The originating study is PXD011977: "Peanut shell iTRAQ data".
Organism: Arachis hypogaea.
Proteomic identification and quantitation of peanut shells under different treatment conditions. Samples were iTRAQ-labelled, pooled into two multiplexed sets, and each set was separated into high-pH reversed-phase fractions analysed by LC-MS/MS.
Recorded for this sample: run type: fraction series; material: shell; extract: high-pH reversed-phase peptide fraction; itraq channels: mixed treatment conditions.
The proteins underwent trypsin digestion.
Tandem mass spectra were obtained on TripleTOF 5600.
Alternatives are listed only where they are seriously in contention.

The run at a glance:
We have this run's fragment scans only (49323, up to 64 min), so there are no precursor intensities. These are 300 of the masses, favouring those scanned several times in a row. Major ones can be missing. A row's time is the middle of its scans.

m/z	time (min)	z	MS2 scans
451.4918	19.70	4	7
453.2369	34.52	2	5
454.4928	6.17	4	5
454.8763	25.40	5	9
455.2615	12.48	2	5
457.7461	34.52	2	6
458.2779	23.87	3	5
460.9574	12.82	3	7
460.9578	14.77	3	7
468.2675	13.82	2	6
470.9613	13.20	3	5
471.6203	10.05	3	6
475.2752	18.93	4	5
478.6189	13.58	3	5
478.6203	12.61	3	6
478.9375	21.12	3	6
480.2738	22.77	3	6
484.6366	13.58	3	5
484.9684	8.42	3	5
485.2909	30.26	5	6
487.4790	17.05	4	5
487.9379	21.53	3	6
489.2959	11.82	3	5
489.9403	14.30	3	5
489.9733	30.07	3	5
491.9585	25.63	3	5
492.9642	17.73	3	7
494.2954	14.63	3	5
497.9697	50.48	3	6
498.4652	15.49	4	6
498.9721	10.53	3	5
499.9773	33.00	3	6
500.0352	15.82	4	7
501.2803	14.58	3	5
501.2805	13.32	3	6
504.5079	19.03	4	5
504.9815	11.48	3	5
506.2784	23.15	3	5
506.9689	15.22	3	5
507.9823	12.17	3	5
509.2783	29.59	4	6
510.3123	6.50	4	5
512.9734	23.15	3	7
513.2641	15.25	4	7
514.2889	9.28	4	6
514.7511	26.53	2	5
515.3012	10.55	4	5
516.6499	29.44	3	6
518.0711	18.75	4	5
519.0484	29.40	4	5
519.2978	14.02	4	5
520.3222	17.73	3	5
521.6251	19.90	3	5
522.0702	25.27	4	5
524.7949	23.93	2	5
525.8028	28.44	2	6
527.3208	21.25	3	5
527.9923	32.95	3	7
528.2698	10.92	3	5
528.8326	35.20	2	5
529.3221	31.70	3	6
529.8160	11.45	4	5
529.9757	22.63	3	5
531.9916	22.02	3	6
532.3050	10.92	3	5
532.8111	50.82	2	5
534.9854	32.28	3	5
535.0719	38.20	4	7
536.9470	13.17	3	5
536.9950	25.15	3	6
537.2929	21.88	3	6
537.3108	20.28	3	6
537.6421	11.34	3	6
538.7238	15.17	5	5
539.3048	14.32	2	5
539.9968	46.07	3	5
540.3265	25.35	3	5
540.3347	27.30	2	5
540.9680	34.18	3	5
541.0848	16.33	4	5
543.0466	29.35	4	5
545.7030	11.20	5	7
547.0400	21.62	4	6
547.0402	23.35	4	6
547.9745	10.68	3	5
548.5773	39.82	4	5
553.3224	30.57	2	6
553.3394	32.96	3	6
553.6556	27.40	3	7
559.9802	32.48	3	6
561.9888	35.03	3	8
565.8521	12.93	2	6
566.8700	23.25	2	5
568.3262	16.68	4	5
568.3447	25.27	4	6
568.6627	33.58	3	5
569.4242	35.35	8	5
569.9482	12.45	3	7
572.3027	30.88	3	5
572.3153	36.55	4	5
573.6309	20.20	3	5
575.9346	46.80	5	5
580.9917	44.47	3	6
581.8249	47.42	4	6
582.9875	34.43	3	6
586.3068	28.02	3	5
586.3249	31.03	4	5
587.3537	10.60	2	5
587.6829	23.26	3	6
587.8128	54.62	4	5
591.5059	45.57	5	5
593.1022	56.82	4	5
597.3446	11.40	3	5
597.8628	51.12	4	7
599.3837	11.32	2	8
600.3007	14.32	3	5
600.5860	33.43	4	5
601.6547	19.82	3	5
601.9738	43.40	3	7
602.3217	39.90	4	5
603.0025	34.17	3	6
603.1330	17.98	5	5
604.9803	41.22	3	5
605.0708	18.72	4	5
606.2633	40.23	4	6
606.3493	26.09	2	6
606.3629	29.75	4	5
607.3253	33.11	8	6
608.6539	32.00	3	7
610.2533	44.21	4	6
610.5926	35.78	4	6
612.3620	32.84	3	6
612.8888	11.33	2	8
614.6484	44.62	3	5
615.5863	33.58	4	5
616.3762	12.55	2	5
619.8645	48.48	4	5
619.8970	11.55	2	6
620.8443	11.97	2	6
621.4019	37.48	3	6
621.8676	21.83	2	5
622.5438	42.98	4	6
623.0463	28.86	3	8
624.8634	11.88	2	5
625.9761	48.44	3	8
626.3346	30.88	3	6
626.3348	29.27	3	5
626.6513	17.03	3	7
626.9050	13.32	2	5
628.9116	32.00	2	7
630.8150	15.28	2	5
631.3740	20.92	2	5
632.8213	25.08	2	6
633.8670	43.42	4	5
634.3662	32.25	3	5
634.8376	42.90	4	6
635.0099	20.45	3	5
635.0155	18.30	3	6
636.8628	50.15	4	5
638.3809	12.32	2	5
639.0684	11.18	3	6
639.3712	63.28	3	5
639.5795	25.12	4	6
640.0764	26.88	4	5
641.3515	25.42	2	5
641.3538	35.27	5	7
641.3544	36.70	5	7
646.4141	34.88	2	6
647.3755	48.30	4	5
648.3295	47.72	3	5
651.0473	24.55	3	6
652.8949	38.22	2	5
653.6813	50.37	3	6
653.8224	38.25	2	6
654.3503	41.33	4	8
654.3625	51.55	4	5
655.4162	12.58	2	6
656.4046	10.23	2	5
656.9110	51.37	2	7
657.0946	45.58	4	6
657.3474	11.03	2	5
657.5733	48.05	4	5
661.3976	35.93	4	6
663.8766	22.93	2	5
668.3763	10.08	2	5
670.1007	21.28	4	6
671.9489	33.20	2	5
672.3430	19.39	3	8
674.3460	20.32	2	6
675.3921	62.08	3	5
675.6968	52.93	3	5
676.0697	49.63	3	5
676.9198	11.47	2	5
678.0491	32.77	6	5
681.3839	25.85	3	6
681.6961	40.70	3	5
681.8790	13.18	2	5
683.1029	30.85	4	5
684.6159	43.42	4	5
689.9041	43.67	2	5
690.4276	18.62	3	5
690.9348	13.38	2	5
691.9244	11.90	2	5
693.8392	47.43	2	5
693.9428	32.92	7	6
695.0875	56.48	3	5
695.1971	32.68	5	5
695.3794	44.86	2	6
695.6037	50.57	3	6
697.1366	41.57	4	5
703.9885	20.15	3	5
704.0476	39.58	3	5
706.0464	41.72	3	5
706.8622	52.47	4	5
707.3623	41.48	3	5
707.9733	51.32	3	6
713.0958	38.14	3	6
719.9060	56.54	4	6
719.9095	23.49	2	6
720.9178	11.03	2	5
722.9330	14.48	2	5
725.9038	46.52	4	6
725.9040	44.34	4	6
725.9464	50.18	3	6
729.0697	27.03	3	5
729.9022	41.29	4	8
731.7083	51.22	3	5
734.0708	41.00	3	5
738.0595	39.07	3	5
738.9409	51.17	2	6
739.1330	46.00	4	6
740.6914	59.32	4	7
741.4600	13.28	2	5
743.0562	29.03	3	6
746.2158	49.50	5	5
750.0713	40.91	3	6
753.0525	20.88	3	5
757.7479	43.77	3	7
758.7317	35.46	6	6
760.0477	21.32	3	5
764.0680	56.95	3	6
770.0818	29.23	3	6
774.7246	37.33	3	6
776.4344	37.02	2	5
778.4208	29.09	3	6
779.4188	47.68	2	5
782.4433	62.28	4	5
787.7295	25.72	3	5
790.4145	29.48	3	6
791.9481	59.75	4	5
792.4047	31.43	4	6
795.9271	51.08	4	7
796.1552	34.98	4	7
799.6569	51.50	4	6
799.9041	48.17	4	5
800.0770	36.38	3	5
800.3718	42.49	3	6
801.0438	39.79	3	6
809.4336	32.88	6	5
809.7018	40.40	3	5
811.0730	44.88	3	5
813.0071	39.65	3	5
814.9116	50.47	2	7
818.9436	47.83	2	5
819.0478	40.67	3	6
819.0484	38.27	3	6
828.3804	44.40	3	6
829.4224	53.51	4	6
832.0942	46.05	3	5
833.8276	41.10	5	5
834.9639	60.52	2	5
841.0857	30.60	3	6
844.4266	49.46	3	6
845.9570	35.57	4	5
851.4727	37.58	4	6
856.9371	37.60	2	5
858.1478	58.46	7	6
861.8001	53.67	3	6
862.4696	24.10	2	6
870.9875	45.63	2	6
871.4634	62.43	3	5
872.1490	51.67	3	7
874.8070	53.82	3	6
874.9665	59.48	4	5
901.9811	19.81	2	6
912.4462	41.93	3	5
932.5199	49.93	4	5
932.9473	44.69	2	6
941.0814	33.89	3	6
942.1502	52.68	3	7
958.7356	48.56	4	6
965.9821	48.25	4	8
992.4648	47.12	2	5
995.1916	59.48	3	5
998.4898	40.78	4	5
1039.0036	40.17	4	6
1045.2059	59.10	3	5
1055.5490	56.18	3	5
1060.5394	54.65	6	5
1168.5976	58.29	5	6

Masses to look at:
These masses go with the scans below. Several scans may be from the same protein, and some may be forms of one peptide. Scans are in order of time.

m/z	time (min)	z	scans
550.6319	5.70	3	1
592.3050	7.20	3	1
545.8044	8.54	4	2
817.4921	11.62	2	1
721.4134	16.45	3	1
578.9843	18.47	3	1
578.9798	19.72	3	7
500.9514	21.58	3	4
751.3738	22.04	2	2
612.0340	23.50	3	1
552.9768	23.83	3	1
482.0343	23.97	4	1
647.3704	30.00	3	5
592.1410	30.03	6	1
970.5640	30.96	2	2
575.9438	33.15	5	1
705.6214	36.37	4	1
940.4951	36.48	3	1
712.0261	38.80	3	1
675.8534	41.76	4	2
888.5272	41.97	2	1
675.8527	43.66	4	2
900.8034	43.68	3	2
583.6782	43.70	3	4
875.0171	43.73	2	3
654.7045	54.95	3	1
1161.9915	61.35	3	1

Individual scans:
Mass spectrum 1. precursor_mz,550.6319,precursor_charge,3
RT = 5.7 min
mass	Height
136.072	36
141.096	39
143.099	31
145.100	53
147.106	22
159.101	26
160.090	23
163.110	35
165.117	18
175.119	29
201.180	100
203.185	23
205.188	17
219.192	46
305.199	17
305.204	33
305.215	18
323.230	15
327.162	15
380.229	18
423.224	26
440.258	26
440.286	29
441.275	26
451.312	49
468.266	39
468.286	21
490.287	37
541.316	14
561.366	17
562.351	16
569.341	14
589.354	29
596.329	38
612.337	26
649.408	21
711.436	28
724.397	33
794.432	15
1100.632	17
Peak identities: y1 175.119, y4 440.258, y5 541.316, y6 612.337, b2 596.329, b3 724.397, a1 440.286
ID: (+304.21)-YQQSQVATPPAR
ID confidence: firm
Protein: non-specific serine/threonine protein kinase (Ahy_B09g095294, A0A444XE75)

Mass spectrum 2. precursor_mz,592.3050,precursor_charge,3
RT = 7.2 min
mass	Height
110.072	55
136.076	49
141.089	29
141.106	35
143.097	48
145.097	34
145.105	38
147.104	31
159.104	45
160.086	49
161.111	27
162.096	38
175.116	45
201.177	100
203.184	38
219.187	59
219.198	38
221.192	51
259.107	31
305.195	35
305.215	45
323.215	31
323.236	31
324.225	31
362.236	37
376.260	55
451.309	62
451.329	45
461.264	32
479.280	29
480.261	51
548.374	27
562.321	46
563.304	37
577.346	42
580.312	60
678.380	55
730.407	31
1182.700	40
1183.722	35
Peak identities: y1 175.116, y4 480.261, y6 678.380, b2 479.280, b2-H2O 461.264, b3-H2O 562.321, immonium H 110.072, cleaved tag 305.215
ID: (+304.21)-SSTPSAFDTPPAHR
ID confidence: fair
Protein: DNA replication licensing factor MCM4 (Ahy_B03g068059, A0A445A8R9), if the peptide is right

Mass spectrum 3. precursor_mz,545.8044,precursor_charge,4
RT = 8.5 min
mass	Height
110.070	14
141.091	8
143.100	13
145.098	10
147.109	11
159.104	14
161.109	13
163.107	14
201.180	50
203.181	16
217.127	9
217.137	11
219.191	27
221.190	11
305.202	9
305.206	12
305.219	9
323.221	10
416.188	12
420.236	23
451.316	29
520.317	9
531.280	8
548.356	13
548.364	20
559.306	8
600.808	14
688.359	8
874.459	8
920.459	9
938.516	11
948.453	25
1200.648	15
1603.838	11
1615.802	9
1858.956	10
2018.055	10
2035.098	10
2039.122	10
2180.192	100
Peak identities: y1 451.316, y2 548.364, b1 420.236, b5 948.453, b6++ 531.280, b2-NH3 559.306, b3-NH3 688.359, b7-NH3 1200.648, b7-NH3++ 600.808, b11-NH3 1615.802, a2 548.356, parent 2180.192, int PFGN 416.188
ID: (+304.21)-DRENEIRPFGNPK(+304.21)
ID confidence: good
Protein: glutamate synthase (ferredoxin) (Ahy_B06g080360, A0A444YHX7)

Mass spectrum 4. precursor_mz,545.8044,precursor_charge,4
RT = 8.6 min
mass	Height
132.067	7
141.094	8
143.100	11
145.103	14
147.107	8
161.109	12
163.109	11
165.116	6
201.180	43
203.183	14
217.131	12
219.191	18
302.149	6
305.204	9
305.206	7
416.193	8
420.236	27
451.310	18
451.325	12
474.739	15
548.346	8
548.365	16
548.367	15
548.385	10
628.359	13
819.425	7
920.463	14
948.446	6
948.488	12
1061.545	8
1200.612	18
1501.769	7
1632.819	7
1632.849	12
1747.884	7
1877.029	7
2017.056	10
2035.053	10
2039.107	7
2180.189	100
The same precursor as scan 3 and at about the same time. Recurring here: scan 3's b1, y1 and y2.
Peak identities: y1 451.325, y2 548.367, b1 420.236, b4 819.425, b5++ 474.739, b6 1061.545, b11 1632.849, b7-NH3 1200.612, b10-NH3 1501.769, a2 548.346, parent 2180.189, int PFG 302.149, int PFGN 416.193
ID: (+304.21)-DRENEIRPFGNPK(+304.21)
ID confidence: firm
Protein: glutamate synthase (ferredoxin) (Ahy_B06g080360, A0A444YHX7)

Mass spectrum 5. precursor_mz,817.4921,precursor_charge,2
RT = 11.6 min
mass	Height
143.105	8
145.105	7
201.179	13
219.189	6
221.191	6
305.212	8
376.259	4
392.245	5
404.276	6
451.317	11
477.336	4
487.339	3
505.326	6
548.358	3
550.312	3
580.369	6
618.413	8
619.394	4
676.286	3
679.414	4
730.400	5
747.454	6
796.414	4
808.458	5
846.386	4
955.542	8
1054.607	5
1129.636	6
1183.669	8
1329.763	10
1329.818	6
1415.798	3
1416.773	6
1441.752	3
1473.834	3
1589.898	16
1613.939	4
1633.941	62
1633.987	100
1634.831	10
Peak identities: y1 451.317, y2 580.369, y7 1129.636, b1 392.245, b2 505.326, b3 618.413, b4 747.454, b6 955.542, b7 1054.607, b8 1183.669, a2 477.336, cleaved tag 305.212
ID: (+304.21)-SLIEAHVEK(+304.21)
ID confidence: firm
Protein: glutamate synthase (ferredoxin) (Ahy_B06g080360, A0A444YHX7)

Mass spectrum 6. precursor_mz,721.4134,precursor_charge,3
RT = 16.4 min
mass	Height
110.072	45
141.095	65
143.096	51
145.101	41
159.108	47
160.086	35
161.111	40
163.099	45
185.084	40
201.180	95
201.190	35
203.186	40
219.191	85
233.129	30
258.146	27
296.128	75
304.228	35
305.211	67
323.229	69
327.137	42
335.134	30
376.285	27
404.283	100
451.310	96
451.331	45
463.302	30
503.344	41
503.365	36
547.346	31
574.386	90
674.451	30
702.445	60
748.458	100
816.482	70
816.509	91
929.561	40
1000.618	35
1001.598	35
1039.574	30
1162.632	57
Peak identities: y1 451.310, y4 748.458, y8 1162.632, b1 404.283, b2 503.344, b3 574.386, b4 702.445, b5 816.482, b6 929.561, b7 1000.618, a1 376.285, a4 674.451, cleaved tag 305.211
ID: (+304.21)-VVAQNLAPDTTPAEK(+304.21)
ID confidence: firm
Protein: CBS domain-containing protein (Ahy_A08g040988, A0A445C197)

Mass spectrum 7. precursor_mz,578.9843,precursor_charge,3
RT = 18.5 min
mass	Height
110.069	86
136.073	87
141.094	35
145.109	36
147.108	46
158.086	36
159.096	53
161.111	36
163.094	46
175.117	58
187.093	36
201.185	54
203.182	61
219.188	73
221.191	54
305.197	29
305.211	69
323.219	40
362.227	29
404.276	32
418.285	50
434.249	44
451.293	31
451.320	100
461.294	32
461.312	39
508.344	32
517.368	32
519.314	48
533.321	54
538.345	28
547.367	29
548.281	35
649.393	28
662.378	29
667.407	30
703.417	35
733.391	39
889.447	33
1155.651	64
Peak identities: y1 175.117, y6 548.281, y10 889.447, b1 434.249, b2 533.321, b3 662.378, b4 733.391, cleaved tag 305.211
ID: (+304.21)-EVEAIGGNIGASASR
ID confidence: firm
Protein: Complex III subunit II (Ahy_B09g095018, A0A444XCR7)

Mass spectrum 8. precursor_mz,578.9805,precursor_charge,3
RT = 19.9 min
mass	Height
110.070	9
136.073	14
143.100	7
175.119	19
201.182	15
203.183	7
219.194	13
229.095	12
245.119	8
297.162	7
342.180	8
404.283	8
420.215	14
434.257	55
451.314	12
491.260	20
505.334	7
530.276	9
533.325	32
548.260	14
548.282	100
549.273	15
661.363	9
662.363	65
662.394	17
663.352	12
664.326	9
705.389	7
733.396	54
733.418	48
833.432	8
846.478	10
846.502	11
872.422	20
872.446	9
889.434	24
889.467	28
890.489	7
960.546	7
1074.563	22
Same precursor as scan 7. Shared peaks include scan 7's b1, b2, b3, b4, y1, y6 and y10.
Peak identities: y1 175.119, y4 420.215, y5 491.260, y6 548.282, y7 661.363, y10 889.434, b1 434.257, b2 533.325, b3 662.363, b4 733.396, b5 846.478, b7 960.546, b8 1074.563, y6-H2O 530.276, y10-NH3 872.422, a2 505.334
ID: (+304.21)-EVEAIGGNIGASASR
ID confidence: firm
Protein: Complex III subunit II (Ahy_B09g095018, A0A444XCR7)

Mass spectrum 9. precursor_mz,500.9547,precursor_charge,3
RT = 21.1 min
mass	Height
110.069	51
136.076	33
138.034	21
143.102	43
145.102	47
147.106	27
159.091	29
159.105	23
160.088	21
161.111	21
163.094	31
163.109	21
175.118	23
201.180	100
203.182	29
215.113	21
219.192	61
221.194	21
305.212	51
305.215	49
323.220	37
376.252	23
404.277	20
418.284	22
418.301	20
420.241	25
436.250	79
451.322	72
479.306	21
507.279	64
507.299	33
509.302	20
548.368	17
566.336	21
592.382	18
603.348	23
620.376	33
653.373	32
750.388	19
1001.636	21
Peak identities: y1 451.322, y2 566.336, y3 653.373, b1 436.250, b2 507.299, b3 620.376, y4-H2O 750.388, a3 592.382, cleaved tag 305.212
ID: (+304.21)-MAIIDSDK(+304.21)
ID confidence: firm
Protein: UTP--glucose-1-phosphate uridylyltransferase (Ahy_A09g042924, A0A445BH44)

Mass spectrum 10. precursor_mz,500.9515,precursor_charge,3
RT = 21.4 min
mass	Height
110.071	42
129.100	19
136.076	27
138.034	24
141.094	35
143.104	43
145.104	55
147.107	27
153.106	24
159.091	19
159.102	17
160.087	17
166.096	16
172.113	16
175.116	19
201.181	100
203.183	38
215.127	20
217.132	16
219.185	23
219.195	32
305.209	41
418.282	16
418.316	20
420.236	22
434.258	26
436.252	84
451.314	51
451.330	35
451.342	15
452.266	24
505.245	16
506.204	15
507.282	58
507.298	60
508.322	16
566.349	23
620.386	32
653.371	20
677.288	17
Same precursor as scan 9 and at about the same time. Recurring here: that scan's b1, b3, y1, y2 and y3.
Peak identities: y1 451.314, y2 566.349, y3 653.371, b1 436.252, b2 507.282, b3 620.386, cleaved tag 305.209
ID: (+304.21)-MAIIDSDK(+304.21)
ID confidence: firm
Protein: UTP--glucose-1-phosphate uridylyltransferase (Ahy_A09g042924, A0A445BH44)

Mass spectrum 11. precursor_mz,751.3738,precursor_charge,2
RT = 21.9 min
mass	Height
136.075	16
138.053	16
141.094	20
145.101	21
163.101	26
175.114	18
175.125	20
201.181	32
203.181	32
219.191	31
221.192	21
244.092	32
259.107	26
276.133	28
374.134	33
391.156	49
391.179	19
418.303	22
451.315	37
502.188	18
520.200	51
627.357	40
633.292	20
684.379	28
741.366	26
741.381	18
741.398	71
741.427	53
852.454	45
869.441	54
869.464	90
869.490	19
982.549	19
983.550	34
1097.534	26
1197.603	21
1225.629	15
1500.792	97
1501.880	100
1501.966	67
Peak identities: y6 627.357, y7 684.379, y8 741.398, y9 869.464, y10 982.549, y12 1225.629, b4 520.200, b5 633.292, b2-H2O 259.107, b4-H2O 502.188
ID: (+42.01)-SFQDIQGGPNAAVR
ID confidence: good
Protein: t-SNARE coiled-coil homology domain-containing protein (Ahy_B06g084421, A0A444YRV3)

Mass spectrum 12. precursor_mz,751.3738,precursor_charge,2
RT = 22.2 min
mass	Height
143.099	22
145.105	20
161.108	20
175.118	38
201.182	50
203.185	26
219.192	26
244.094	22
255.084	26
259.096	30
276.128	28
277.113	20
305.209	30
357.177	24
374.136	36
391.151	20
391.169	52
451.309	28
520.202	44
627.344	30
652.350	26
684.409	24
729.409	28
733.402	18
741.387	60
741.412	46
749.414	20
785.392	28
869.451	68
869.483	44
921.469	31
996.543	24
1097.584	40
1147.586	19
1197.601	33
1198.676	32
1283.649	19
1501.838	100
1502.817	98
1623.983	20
The same precursor as scan 11 and at about the same time. Recurring here: scan 11's b4, y8 and y9.
Peak identities: y1 175.118, y8 741.412, y9 869.451, y11 1097.584, b2 277.113, b4 520.202
ID: (+42.01)-SFQDIQGGPNAAVR
ID confidence: good
Protein: t-SNARE coiled-coil homology domain-containing protein (Ahy_B06g084421, A0A444YRV3)

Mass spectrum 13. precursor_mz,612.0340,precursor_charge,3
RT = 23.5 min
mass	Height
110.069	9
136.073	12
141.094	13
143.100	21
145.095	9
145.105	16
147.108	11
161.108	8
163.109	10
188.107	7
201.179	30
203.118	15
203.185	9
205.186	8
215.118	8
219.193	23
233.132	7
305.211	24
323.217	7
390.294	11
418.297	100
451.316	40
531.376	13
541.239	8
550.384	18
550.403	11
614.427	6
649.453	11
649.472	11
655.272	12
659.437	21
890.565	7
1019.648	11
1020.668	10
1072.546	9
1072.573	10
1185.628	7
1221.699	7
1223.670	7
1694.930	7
Peak identities: y1 451.316, y2 550.384, y3 649.453, b1 418.297, b3 614.427, b7 1072.546, b8 1185.628, cleaved tag 305.211
ID: (+304.21)-IPVNDDNLVVK(+304.21)
ID confidence: firm
Protein: Alpha-mannosidase (Ahy_A01g003960, A0A445EUB7)

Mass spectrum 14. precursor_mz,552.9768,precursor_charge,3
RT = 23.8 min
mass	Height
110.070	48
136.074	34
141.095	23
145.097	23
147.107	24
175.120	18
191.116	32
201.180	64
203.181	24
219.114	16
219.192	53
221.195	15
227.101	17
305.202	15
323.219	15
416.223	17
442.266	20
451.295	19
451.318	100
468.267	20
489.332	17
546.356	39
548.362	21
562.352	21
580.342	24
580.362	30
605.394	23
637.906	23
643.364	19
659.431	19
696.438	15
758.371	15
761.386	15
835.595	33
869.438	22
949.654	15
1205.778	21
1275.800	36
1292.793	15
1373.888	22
Peak identities: y1 175.120, y4 416.223, y6 643.364, y8 869.438, b2 489.332, b3 546.356, b4 659.431
ID: (+304.21)-LAGLEPEVQPSGR
ID confidence: good
Protein: MBD domain-containing protein (Ahy_B03g064032, A0A444ZYY7)

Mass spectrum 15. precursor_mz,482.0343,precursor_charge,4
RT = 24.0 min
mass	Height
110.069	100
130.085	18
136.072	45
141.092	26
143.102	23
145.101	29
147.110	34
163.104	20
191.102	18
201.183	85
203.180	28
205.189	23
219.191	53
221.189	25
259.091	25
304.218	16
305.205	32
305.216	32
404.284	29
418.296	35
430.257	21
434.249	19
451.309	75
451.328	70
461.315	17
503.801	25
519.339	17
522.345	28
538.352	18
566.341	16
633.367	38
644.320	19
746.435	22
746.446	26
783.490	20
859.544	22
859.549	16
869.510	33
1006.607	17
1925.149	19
Peak identities: y1 451.309, y2 538.352, b1 461.315, b3 633.367, b4 746.446, b5 859.544, b6 1006.607, b6++ 503.801, immonium H 110.069, cleaved tag 305.216
ID: (+304.21)-RGDILFLHMSK(+304.21)
ID confidence: firm
Protein: Signal peptidase complex catalytic subunit SEC11 (Ahy_B09g094716, A0A444XC16)

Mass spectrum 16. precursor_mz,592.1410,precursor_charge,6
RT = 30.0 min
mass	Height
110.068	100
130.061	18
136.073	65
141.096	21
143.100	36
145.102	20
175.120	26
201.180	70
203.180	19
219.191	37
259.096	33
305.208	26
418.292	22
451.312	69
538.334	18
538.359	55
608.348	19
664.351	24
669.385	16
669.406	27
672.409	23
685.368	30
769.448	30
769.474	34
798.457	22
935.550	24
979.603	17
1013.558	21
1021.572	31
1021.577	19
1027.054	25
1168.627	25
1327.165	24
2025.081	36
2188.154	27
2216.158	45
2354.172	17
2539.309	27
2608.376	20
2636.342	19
Peak identities: y1 451.312, y2 538.359, y3 669.385, b6 1021.572, b7 1168.627, b15++ 1027.054, b16 2216.158, b19 2539.309, b20++ 1327.165, b20-NH3 2636.342, a16 2188.154, immonium Y 136.073
ID: (+304.21)-RLENFGFIQFRPGGEYHAN(+0.98)NPEMSK(+304.21)
ID confidence: tentative
Close rivals: (+304.21)-RLENFGFIQFRPGGEYHANN(+0.98)PEMSK(+304.21) (speculative); (+304.21)-RLENFGFIQFRPGGEYHANNPEMSK(+304.21) at M+1 (speculative)
Deamidation and a 13C precursor both add about 1 Da.
Protein: glutamate synthase (ferredoxin) (Ahy_B06g080360, A0A444YHX7)

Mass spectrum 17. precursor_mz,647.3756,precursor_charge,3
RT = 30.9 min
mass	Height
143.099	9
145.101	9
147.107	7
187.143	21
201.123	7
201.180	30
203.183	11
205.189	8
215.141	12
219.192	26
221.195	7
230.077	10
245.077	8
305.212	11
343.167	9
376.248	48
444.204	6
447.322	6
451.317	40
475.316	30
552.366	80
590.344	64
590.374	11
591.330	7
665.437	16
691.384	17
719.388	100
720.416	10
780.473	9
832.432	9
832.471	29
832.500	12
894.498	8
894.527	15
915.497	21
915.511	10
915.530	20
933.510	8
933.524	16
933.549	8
Peak identities: y1 451.317, y2 552.366, y3 665.437, y4 780.473, y5 894.527, b1 376.248, b2 475.316, b3 590.344, b4 719.388, b5 832.471, b6 933.524, b6-H2O 915.511, a2 447.322, int IT-CO 187.143, int IT 215.141, int ND 230.077, int DE 245.077, cleaved tag 305.212
ID: (+304.21)-AVDEITLNDITK(+304.21)
ID confidence: firm
Protein: Complex III subunit II (Ahy_B09g095018, A0A444XCR7)

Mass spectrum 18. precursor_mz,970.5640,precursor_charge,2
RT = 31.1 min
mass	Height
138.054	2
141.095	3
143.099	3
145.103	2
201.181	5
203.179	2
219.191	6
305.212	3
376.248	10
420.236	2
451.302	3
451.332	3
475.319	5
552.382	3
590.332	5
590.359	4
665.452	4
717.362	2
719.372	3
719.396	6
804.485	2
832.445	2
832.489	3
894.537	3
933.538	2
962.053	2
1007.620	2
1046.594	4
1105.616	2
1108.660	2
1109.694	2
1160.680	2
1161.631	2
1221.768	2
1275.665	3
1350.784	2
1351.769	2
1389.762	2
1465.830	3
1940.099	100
Same neutral mass as scan 17, at another charge and at about the same time. Recurring here: that scan's b1, b2, b4, b5, b6, y3 and y5.
Peak identities: y3 665.452, y5 894.537, y6 1007.620, y7 1108.660, y9 1350.784, y10 1465.830, b1 376.248, b2 475.319, b3 590.359, b4 719.396, b5 832.489, b6 933.538, b7 1046.594, b9 1275.665, a5 804.485, parent-NH3++ 962.053, cleaved tag 305.212
ID: (+304.21)-AVDEITLNDITK(+304.21)
ID confidence: firm
Protein: Complex III subunit II (Ahy_B09g095018, A0A444XCR7)

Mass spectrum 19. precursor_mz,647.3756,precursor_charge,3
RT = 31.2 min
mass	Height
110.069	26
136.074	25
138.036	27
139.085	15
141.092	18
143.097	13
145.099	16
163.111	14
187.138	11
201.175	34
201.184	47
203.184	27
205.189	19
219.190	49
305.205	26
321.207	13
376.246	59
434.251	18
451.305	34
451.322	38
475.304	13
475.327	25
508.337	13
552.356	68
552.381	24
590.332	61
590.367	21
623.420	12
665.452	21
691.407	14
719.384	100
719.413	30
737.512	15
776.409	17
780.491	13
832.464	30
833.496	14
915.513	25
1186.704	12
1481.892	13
The same precursor as scan 17 and at about the same time. Recurring here: scan 17's b1, b2, b4, b5, y1, y2, y3 and y4.
Peak identities: y1 451.322, y2 552.356, y3 665.452, y4 780.491, b1 376.246, b2 475.327, b4 719.384, b5 832.464, b6-H2O 915.513
ID: (+304.21)-AVDEITLNDITK(+304.21)
ID confidence: firm
Protein: Complex III subunit II (Ahy_B09g095018, A0A444XCR7)

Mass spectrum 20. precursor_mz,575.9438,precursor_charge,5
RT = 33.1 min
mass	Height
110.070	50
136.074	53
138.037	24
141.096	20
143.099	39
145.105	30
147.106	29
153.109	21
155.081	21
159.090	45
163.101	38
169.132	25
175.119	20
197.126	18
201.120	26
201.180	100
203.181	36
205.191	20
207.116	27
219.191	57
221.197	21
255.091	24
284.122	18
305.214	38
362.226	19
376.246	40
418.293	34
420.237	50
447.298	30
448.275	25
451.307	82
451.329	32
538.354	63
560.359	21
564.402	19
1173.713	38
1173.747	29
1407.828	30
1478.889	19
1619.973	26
Peak identities: y2 538.354, b1 420.237, b5 1173.713, b7 1407.828, b9 1619.973, immonium H 110.070
ID: (+304.21)-DAHLK(+304.21)PHVLPVFFDISK(+304.21)
ID confidence: good
Protein: glutamate synthase (ferredoxin) (Ahy_B06g080360, A0A444YHX7)

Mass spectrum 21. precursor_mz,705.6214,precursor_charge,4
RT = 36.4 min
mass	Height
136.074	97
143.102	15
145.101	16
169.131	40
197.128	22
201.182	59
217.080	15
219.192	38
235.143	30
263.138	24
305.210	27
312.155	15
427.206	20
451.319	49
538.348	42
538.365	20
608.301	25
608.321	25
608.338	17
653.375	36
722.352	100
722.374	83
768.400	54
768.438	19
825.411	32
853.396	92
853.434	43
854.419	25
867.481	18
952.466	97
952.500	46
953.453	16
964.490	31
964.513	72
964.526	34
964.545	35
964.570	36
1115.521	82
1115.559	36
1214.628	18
Peak identities: y1 451.319, y2 538.348, y3 653.375, y4 768.400, y5 867.481, y6 964.526, b3 608.321, b4 722.352, b5 853.396, b6 952.466, b7 1115.521, int VP-CO 169.131, int VP 197.128, int SE 217.080, int VY-CO 235.143, int VY 263.138, int PVD 312.155, immonium Y 136.074, cleaved tag 305.210
ID: (+304.21)-TSDNMVYVASEVGVVPVDDSK(+304.21)
ID confidence: firm
Protein: glutamate synthase (ferredoxin) (Ahy_B06g080360, A0A444YHX7)

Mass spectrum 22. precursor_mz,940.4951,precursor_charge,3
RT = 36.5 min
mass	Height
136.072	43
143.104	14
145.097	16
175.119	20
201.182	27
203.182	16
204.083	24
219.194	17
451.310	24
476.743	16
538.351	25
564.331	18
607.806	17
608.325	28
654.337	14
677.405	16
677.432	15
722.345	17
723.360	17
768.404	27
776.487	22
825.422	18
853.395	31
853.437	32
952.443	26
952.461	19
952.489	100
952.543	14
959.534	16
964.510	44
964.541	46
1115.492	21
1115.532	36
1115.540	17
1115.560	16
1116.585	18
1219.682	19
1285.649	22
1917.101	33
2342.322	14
Same neutral mass as scan 21, in a different charge state and at about the same time. Recurring here: that scan's b3, b5, b6, b7, y1, y2, y4 and y6.
Peak identities: y1 451.310, y2 538.351, y4 768.404, y6 964.510, y9 1219.682, b3 608.325, b5 853.395, b6 952.461, b7 1115.532, b9 1285.649
ID: (+304.21)-TSDNMVYVASEVGVVPVDDSK(+304.21)
ID confidence: firm
Protein: glutamate synthase (ferredoxin) (Ahy_B06g080360, A0A444YHX7)

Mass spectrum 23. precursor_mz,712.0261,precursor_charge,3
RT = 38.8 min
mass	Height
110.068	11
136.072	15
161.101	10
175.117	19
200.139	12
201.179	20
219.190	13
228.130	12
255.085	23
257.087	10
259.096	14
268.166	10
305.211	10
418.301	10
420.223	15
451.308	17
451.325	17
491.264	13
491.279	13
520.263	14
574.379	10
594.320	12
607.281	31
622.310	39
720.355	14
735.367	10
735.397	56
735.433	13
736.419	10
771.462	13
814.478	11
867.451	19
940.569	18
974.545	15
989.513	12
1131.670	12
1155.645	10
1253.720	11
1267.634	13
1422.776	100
Peak identities: y1 175.117, y6 607.281, y7 720.355, b2 491.279, b3 622.310, b4 735.397, b9 1267.634, a3 594.320, cleaved tag 305.211
ID: (+304.21)-DAMLPSSNFFLSSGSNR
ID confidence: good
Protein: non-specific serine/threonine protein kinase (Ahy_B09g095294, A0A444XE75)

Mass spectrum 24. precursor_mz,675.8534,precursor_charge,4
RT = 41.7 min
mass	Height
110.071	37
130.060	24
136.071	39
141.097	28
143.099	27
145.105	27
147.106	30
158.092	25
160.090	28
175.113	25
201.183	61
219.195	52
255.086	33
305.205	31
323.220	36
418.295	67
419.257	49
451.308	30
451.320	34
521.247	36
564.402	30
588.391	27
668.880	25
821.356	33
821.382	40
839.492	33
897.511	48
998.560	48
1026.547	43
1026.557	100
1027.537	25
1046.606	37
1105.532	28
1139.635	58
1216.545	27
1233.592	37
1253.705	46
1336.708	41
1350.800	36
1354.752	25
Peak identities: y4 521.247, y6 821.382, y9 1105.532, y10 1233.592, b1 418.295, b3 588.391, b6 897.511, b7 1026.557, b8 1139.635, b10 1354.752, y1-NH3 158.092, y10-NH3 1216.545, b10-H2O 1336.708, a7 998.560, immonium H 110.071
ID: (+304.21)-LLGHN(+0.98)GEINTIQGNLNWMQSR
ID confidence: good
Protein: glutamate synthase (ferredoxin) (Ahy_B06g080360, A0A444YHX7)

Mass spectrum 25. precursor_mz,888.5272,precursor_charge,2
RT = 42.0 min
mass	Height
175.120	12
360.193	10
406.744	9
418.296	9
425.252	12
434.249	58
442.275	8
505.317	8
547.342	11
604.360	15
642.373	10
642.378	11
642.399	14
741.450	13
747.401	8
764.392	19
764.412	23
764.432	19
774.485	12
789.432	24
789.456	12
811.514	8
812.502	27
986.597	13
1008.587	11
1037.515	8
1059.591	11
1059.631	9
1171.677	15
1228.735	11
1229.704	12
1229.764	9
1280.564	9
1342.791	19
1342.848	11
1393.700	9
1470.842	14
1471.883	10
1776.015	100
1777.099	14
Peak identities: y1 175.120, y4 442.275, y10 1059.591, y12 1229.704, y13 1342.791, b1 434.249, b2 547.342, b3 604.360, y4-NH3 425.252
ID: (+304.21)-ELGIGIVAYNPLGR
ID confidence: fair
Protein: SWIM-type domain-containing protein (Ahy_A04g017250, A0A445DAI2), if the peptide is right

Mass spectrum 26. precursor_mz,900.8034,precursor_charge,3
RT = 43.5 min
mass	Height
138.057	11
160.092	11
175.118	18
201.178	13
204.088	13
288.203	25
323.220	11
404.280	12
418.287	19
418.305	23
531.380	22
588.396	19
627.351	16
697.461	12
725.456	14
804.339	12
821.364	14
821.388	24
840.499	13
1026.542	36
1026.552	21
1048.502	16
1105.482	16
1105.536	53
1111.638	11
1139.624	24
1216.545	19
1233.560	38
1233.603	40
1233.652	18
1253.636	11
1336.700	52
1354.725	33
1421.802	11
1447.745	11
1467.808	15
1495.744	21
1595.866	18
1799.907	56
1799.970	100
The same neutral mass as scan 24, in a different charge state, but 2 min later. Shared peaks include that scan's b1, b3, b7, b8, b10, y6 and y9.
Peak identities: y1 175.118, y6 821.364, y8 1048.502, y9 1105.536, y10 1233.560, b1 418.305, b2 531.380, b3 588.396, b4 725.456, b5 840.499, b7 1026.552, b8 1139.624, b9++ 627.351, b10 1354.725, b11 1467.808, b12 1595.866, y6-NH3 804.339, y10-NH3 1216.545, b10-H2O 1336.700, a4 697.461, a8 1111.638
ID: (+304.21)-LLGHN(+0.98)GEINTIQGNLNWMQSR
ID confidence: firm
Protein: glutamate synthase (ferredoxin) (Ahy_B06g080360, A0A444YHX7)

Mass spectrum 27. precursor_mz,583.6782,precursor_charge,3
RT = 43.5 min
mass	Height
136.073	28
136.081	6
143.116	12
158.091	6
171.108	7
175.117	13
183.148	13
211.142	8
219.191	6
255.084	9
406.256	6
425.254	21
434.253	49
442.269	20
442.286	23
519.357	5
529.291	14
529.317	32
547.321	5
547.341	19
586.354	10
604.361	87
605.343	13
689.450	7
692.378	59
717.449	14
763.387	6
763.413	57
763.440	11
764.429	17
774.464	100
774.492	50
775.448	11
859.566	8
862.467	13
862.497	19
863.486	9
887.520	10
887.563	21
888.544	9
Peak identities: y1 175.117, y4 442.269, y5 529.317, y6 692.378, y7 763.413, y8 862.467, b1 434.253, b2 547.341, b3 604.361, b4 717.449, b5 774.464, b6 887.563, y1-NH3 158.091, y4-NH3 425.254, b3-H2O 586.354, a1 406.256, a4 689.450, int PL-CO 183.148, int PL 211.142, immonium Y 136.073
ID: (+304.21)-ELGIGIVAYSPLGR
ID confidence: firm
Protein: SWIM-type domain-containing protein (Ahy_A04g017250, A0A445DAI2)

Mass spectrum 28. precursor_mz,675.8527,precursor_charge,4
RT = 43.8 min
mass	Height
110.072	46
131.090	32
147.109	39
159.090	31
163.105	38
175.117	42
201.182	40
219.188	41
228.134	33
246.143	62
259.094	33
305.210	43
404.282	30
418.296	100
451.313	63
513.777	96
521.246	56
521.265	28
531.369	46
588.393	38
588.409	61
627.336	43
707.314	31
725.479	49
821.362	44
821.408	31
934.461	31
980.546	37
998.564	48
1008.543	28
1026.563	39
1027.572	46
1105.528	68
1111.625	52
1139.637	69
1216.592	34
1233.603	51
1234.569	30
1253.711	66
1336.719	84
Same precursor as scan 24, but 2 min later. Recurring here: that scan's b1, b7, b8, y4, y9 and y10.
Peak identities: y1 175.117, y4 521.246, y6 821.362, y7 934.461, y9 1105.528, y10 1233.603, b1 418.296, b3 588.409, b7 1026.563, b7++ 513.777, b8 1139.637, b9++ 627.336, b7-H2O 1008.543, b10-H2O 1336.719, int IN 228.134, immonium H 110.072, immonium W 159.090, cleaved tag 305.210, b7 isotope 1027.572
ID: (+304.21)-LLGHN(+0.98)GEINTIQGNLNWMQSR
ID confidence: good
Protein: glutamate synthase (ferredoxin) (Ahy_B06g080360, A0A444YHX7)

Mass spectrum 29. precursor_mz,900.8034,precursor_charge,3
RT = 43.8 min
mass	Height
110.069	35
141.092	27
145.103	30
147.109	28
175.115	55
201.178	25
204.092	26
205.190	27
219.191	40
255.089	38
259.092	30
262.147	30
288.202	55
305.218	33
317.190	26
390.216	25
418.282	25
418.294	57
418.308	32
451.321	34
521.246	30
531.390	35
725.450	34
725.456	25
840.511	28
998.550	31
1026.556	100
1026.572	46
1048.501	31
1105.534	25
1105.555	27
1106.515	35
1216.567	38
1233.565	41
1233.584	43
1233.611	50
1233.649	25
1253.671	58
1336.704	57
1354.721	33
The same precursor as scan 26 and at about the same time. The peaks in common include scan 26's b1, b2, b4, b7, b10, y8, y9 and y10.
Peak identities: y2 262.147, y3 390.216, y4 521.246, y8 1048.501, y9 1105.534, y10 1233.584, b1 418.294, b2 531.390, b4 725.456, b7 1026.556, b9 1253.671, b10 1354.721, y10-NH3 1216.567, b10-H2O 1336.704, a7 998.550, immonium H 110.069
ID: (+304.21)-LLGHN(+0.98)GEINTIQGNLNWMQSR
ID confidence: good
Protein: glutamate synthase (ferredoxin) (Ahy_B06g080360, A0A444YHX7)

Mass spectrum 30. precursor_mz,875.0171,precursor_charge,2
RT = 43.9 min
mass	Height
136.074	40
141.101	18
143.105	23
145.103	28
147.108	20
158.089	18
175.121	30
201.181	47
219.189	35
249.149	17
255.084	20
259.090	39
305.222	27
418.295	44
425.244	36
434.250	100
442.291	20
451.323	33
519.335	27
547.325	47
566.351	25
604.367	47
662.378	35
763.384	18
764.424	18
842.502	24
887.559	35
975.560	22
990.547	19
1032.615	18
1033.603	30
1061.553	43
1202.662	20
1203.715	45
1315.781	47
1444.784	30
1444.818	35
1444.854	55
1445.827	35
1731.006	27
The same neutral mass as scan 27, in a different charge state and at about the same time. Shared peaks include that scan's b1, b3, b6 and y1.
Peak identities: y1 175.121, y9 975.560, y13 1315.781, b1 434.250, b3 604.367, b6 887.559, immonium Y 136.074
ID: (+304.21)-ELGIGIVAYSPLGR
ID confidence: good
Protein: SWIM-type domain-containing protein (Ahy_A04g017250, A0A445DAI2)

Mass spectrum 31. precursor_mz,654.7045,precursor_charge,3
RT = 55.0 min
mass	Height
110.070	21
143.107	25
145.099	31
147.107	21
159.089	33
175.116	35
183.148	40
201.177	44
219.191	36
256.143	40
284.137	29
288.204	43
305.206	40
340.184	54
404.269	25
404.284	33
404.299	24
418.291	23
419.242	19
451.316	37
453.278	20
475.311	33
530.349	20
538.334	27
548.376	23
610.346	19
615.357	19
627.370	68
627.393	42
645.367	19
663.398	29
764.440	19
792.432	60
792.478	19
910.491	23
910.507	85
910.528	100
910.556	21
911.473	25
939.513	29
Peak identities: y1 175.116, y2 288.204, y5 627.393, y7 910.507, b1 404.284, b2 475.311, b4 663.398, b5 792.432, b6 939.513, y5-NH3 610.346, a3 548.376, immonium W 159.089
ID: (+304.21)-VATSEFIPWPIEIR
ID confidence: firm
Protein: acyl-CoA hydrolase (Ahy_A04g018271, A0A445DDC6)

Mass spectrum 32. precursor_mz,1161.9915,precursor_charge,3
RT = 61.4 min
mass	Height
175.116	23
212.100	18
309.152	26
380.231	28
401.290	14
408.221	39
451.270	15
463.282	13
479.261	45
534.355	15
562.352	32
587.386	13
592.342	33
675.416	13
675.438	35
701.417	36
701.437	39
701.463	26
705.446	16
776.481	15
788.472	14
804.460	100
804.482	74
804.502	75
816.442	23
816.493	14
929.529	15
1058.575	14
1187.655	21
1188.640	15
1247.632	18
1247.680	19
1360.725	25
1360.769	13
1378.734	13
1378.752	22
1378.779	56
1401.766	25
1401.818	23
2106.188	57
Peak identities: y1 175.116, y3 401.290, y5 587.386, y7 701.437, y8 816.442, y9 929.529, y10 1058.575, y13 1401.766, y20 2106.188, b2 463.282, b3 562.352, b4 675.438, b5 804.482, b10 1378.752, b9-H2O 1247.680, b10-H2O 1360.725, a3 534.355, a5 776.481, int PPNVA 479.261
ID: (+304.21)-GTVLEPNYSLPPNVALLTLEELDGGSVLLR
ID confidence: good
Protein: Alpha-mannosidase (Ahy_A01g003960, A0A445EUB7)

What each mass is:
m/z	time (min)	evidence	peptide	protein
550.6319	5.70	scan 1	(+304.21)-YQQSQVATPPAR	non-specific serine/threonine protein kinase (A0A444XE75)
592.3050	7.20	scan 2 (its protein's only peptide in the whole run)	(+304.21)-SSTPSAFDTPPAHR (uncertain)	DNA replication licensing factor MCM4 (A0A445A8R9), if the peptide is right (rests on one peptide)
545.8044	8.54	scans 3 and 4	(+304.21)-DRENEIRPFGNPK(+304.21)	glutamate synthase (ferredoxin) (A0A444YHX7)
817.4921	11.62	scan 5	(+304.21)-SLIEAHVEK(+304.21)	glutamate synthase (ferredoxin) (A0A444YHX7)
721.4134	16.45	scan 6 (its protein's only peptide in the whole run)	(+304.21)-VVAQNLAPDTTPAEK(+304.21)	CBS domain-containing protein (A0A445C197) (rests on one peptide)
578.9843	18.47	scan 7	(+304.21)-EVEAIGGNIGASASR	Complex III subunit II (A0A444XCR7)
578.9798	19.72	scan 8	(+304.21)-EVEAIGGNIGASASR	Complex III subunit II (A0A444XCR7)
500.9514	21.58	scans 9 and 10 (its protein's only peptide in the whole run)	(+304.21)-MAIIDSDK(+304.21)	UTP--glucose-1-phosphate uridylyltransferase (A0A445BH44) (rests on one peptide)
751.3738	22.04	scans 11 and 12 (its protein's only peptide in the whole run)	(+42.01)-SFQDIQGGPNAAVR	t-SNARE coiled-coil homology domain-containing protein (A0A444YRV3) (rests on one peptide)
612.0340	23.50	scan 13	(+304.21)-IPVNDDNLVVK(+304.21)	Alpha-mannosidase (A0A445EUB7)
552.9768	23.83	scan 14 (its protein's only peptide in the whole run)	(+304.21)-LAGLEPEVQPSGR	MBD domain-containing protein (A0A444ZYY7) (rests on one peptide)
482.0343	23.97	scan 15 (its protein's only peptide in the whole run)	(+304.21)-RGDILFLHMSK(+304.21)	Signal peptidase complex catalytic subunit SEC11 (A0A444XC16) (rests on one peptide)
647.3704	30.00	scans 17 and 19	(+304.21)-AVDEITLNDITK(+304.21)	Complex III subunit II (A0A444XCR7)
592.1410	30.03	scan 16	(+304.21)-RLENFGFIQFRPGGEYHAN(+0.98)NPEMSK(+304.21) (uncertain)	glutamate synthase (ferredoxin) (A0A444YHX7)
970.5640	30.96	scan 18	(+304.21)-AVDEITLNDITK(+304.21)	Complex III subunit II (A0A444XCR7)
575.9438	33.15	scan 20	(+304.21)-DAHLK(+304.21)PHVLPVFFDISK(+304.21)	glutamate synthase (ferredoxin) (A0A444YHX7)
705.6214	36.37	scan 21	(+304.21)-TSDNMVYVASEVGVVPVDDSK(+304.21)	glutamate synthase (ferredoxin) (A0A444YHX7)
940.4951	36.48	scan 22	(+304.21)-TSDNMVYVASEVGVVPVDDSK(+304.21)	glutamate synthase (ferredoxin) (A0A444YHX7)
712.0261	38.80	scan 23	(+304.21)-DAMLPSSNFFLSSGSNR	non-specific serine/threonine protein kinase (A0A444XE75)
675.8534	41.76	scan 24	(+304.21)-LLGHN(+0.98)GEINTIQGNLNWMQSR	glutamate synthase (ferredoxin) (A0A444YHX7)
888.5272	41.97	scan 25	(+304.21)-ELGIGIVAYNPLGR (uncertain)	SWIM-type domain-containing protein (A0A445DAI2), if the peptide is right
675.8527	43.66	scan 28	(+304.21)-LLGHN(+0.98)GEINTIQGNLNWMQSR	glutamate synthase (ferredoxin) (A0A444YHX7)
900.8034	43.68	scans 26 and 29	(+304.21)-LLGHN(+0.98)GEINTIQGNLNWMQSR	glutamate synthase (ferredoxin) (A0A444YHX7)
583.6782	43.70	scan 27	(+304.21)-ELGIGIVAYSPLGR	SWIM-type domain-containing protein (A0A445DAI2)
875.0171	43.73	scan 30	(+304.21)-ELGIGIVAYSPLGR	SWIM-type domain-containing protein (A0A445DAI2)
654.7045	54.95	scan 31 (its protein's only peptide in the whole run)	(+304.21)-VATSEFIPWPIEIR	acyl-CoA hydrolase (A0A445DDC6) (rests on one peptide)
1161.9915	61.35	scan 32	(+304.21)-GTVLEPNYSLPPNVALLTLEELDGGSVLLR	Alpha-mannosidase (A0A445EUB7)

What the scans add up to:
- Scans 1 and 23: 2 peptides of non-specific serine/threonine protein kinase (Ahy_B09g095294, A0A444XE75). These scans cover residues 295-306 and 374-390 of its 472 residues.
- Scans 3, 4, 5, 16, 20, 21, 22, 24, 26, 28 and 29: 6 peptides of glutamate synthase (ferredoxin) (Ahy_B06g080360, A0A444YHX7). These scans cover residues 336-356, 367-379, 470-490, 669-685, 927-951 and 1600-1608 of its 1661 residues.
- Scans 7, 8, 17, 18 and 19: 2 peptides of Complex III subunit II (Ahy_B09g095018, A0A444XCR7). These scans cover residues 141-155 and 461-472 of its 506 residues.
- Scans 13 and 32: 2 peptides of Alpha-mannosidase (Ahy_A01g003960, A0A445EUB7). These scans cover residues 530-540 and 910-939 of its 1031 residues.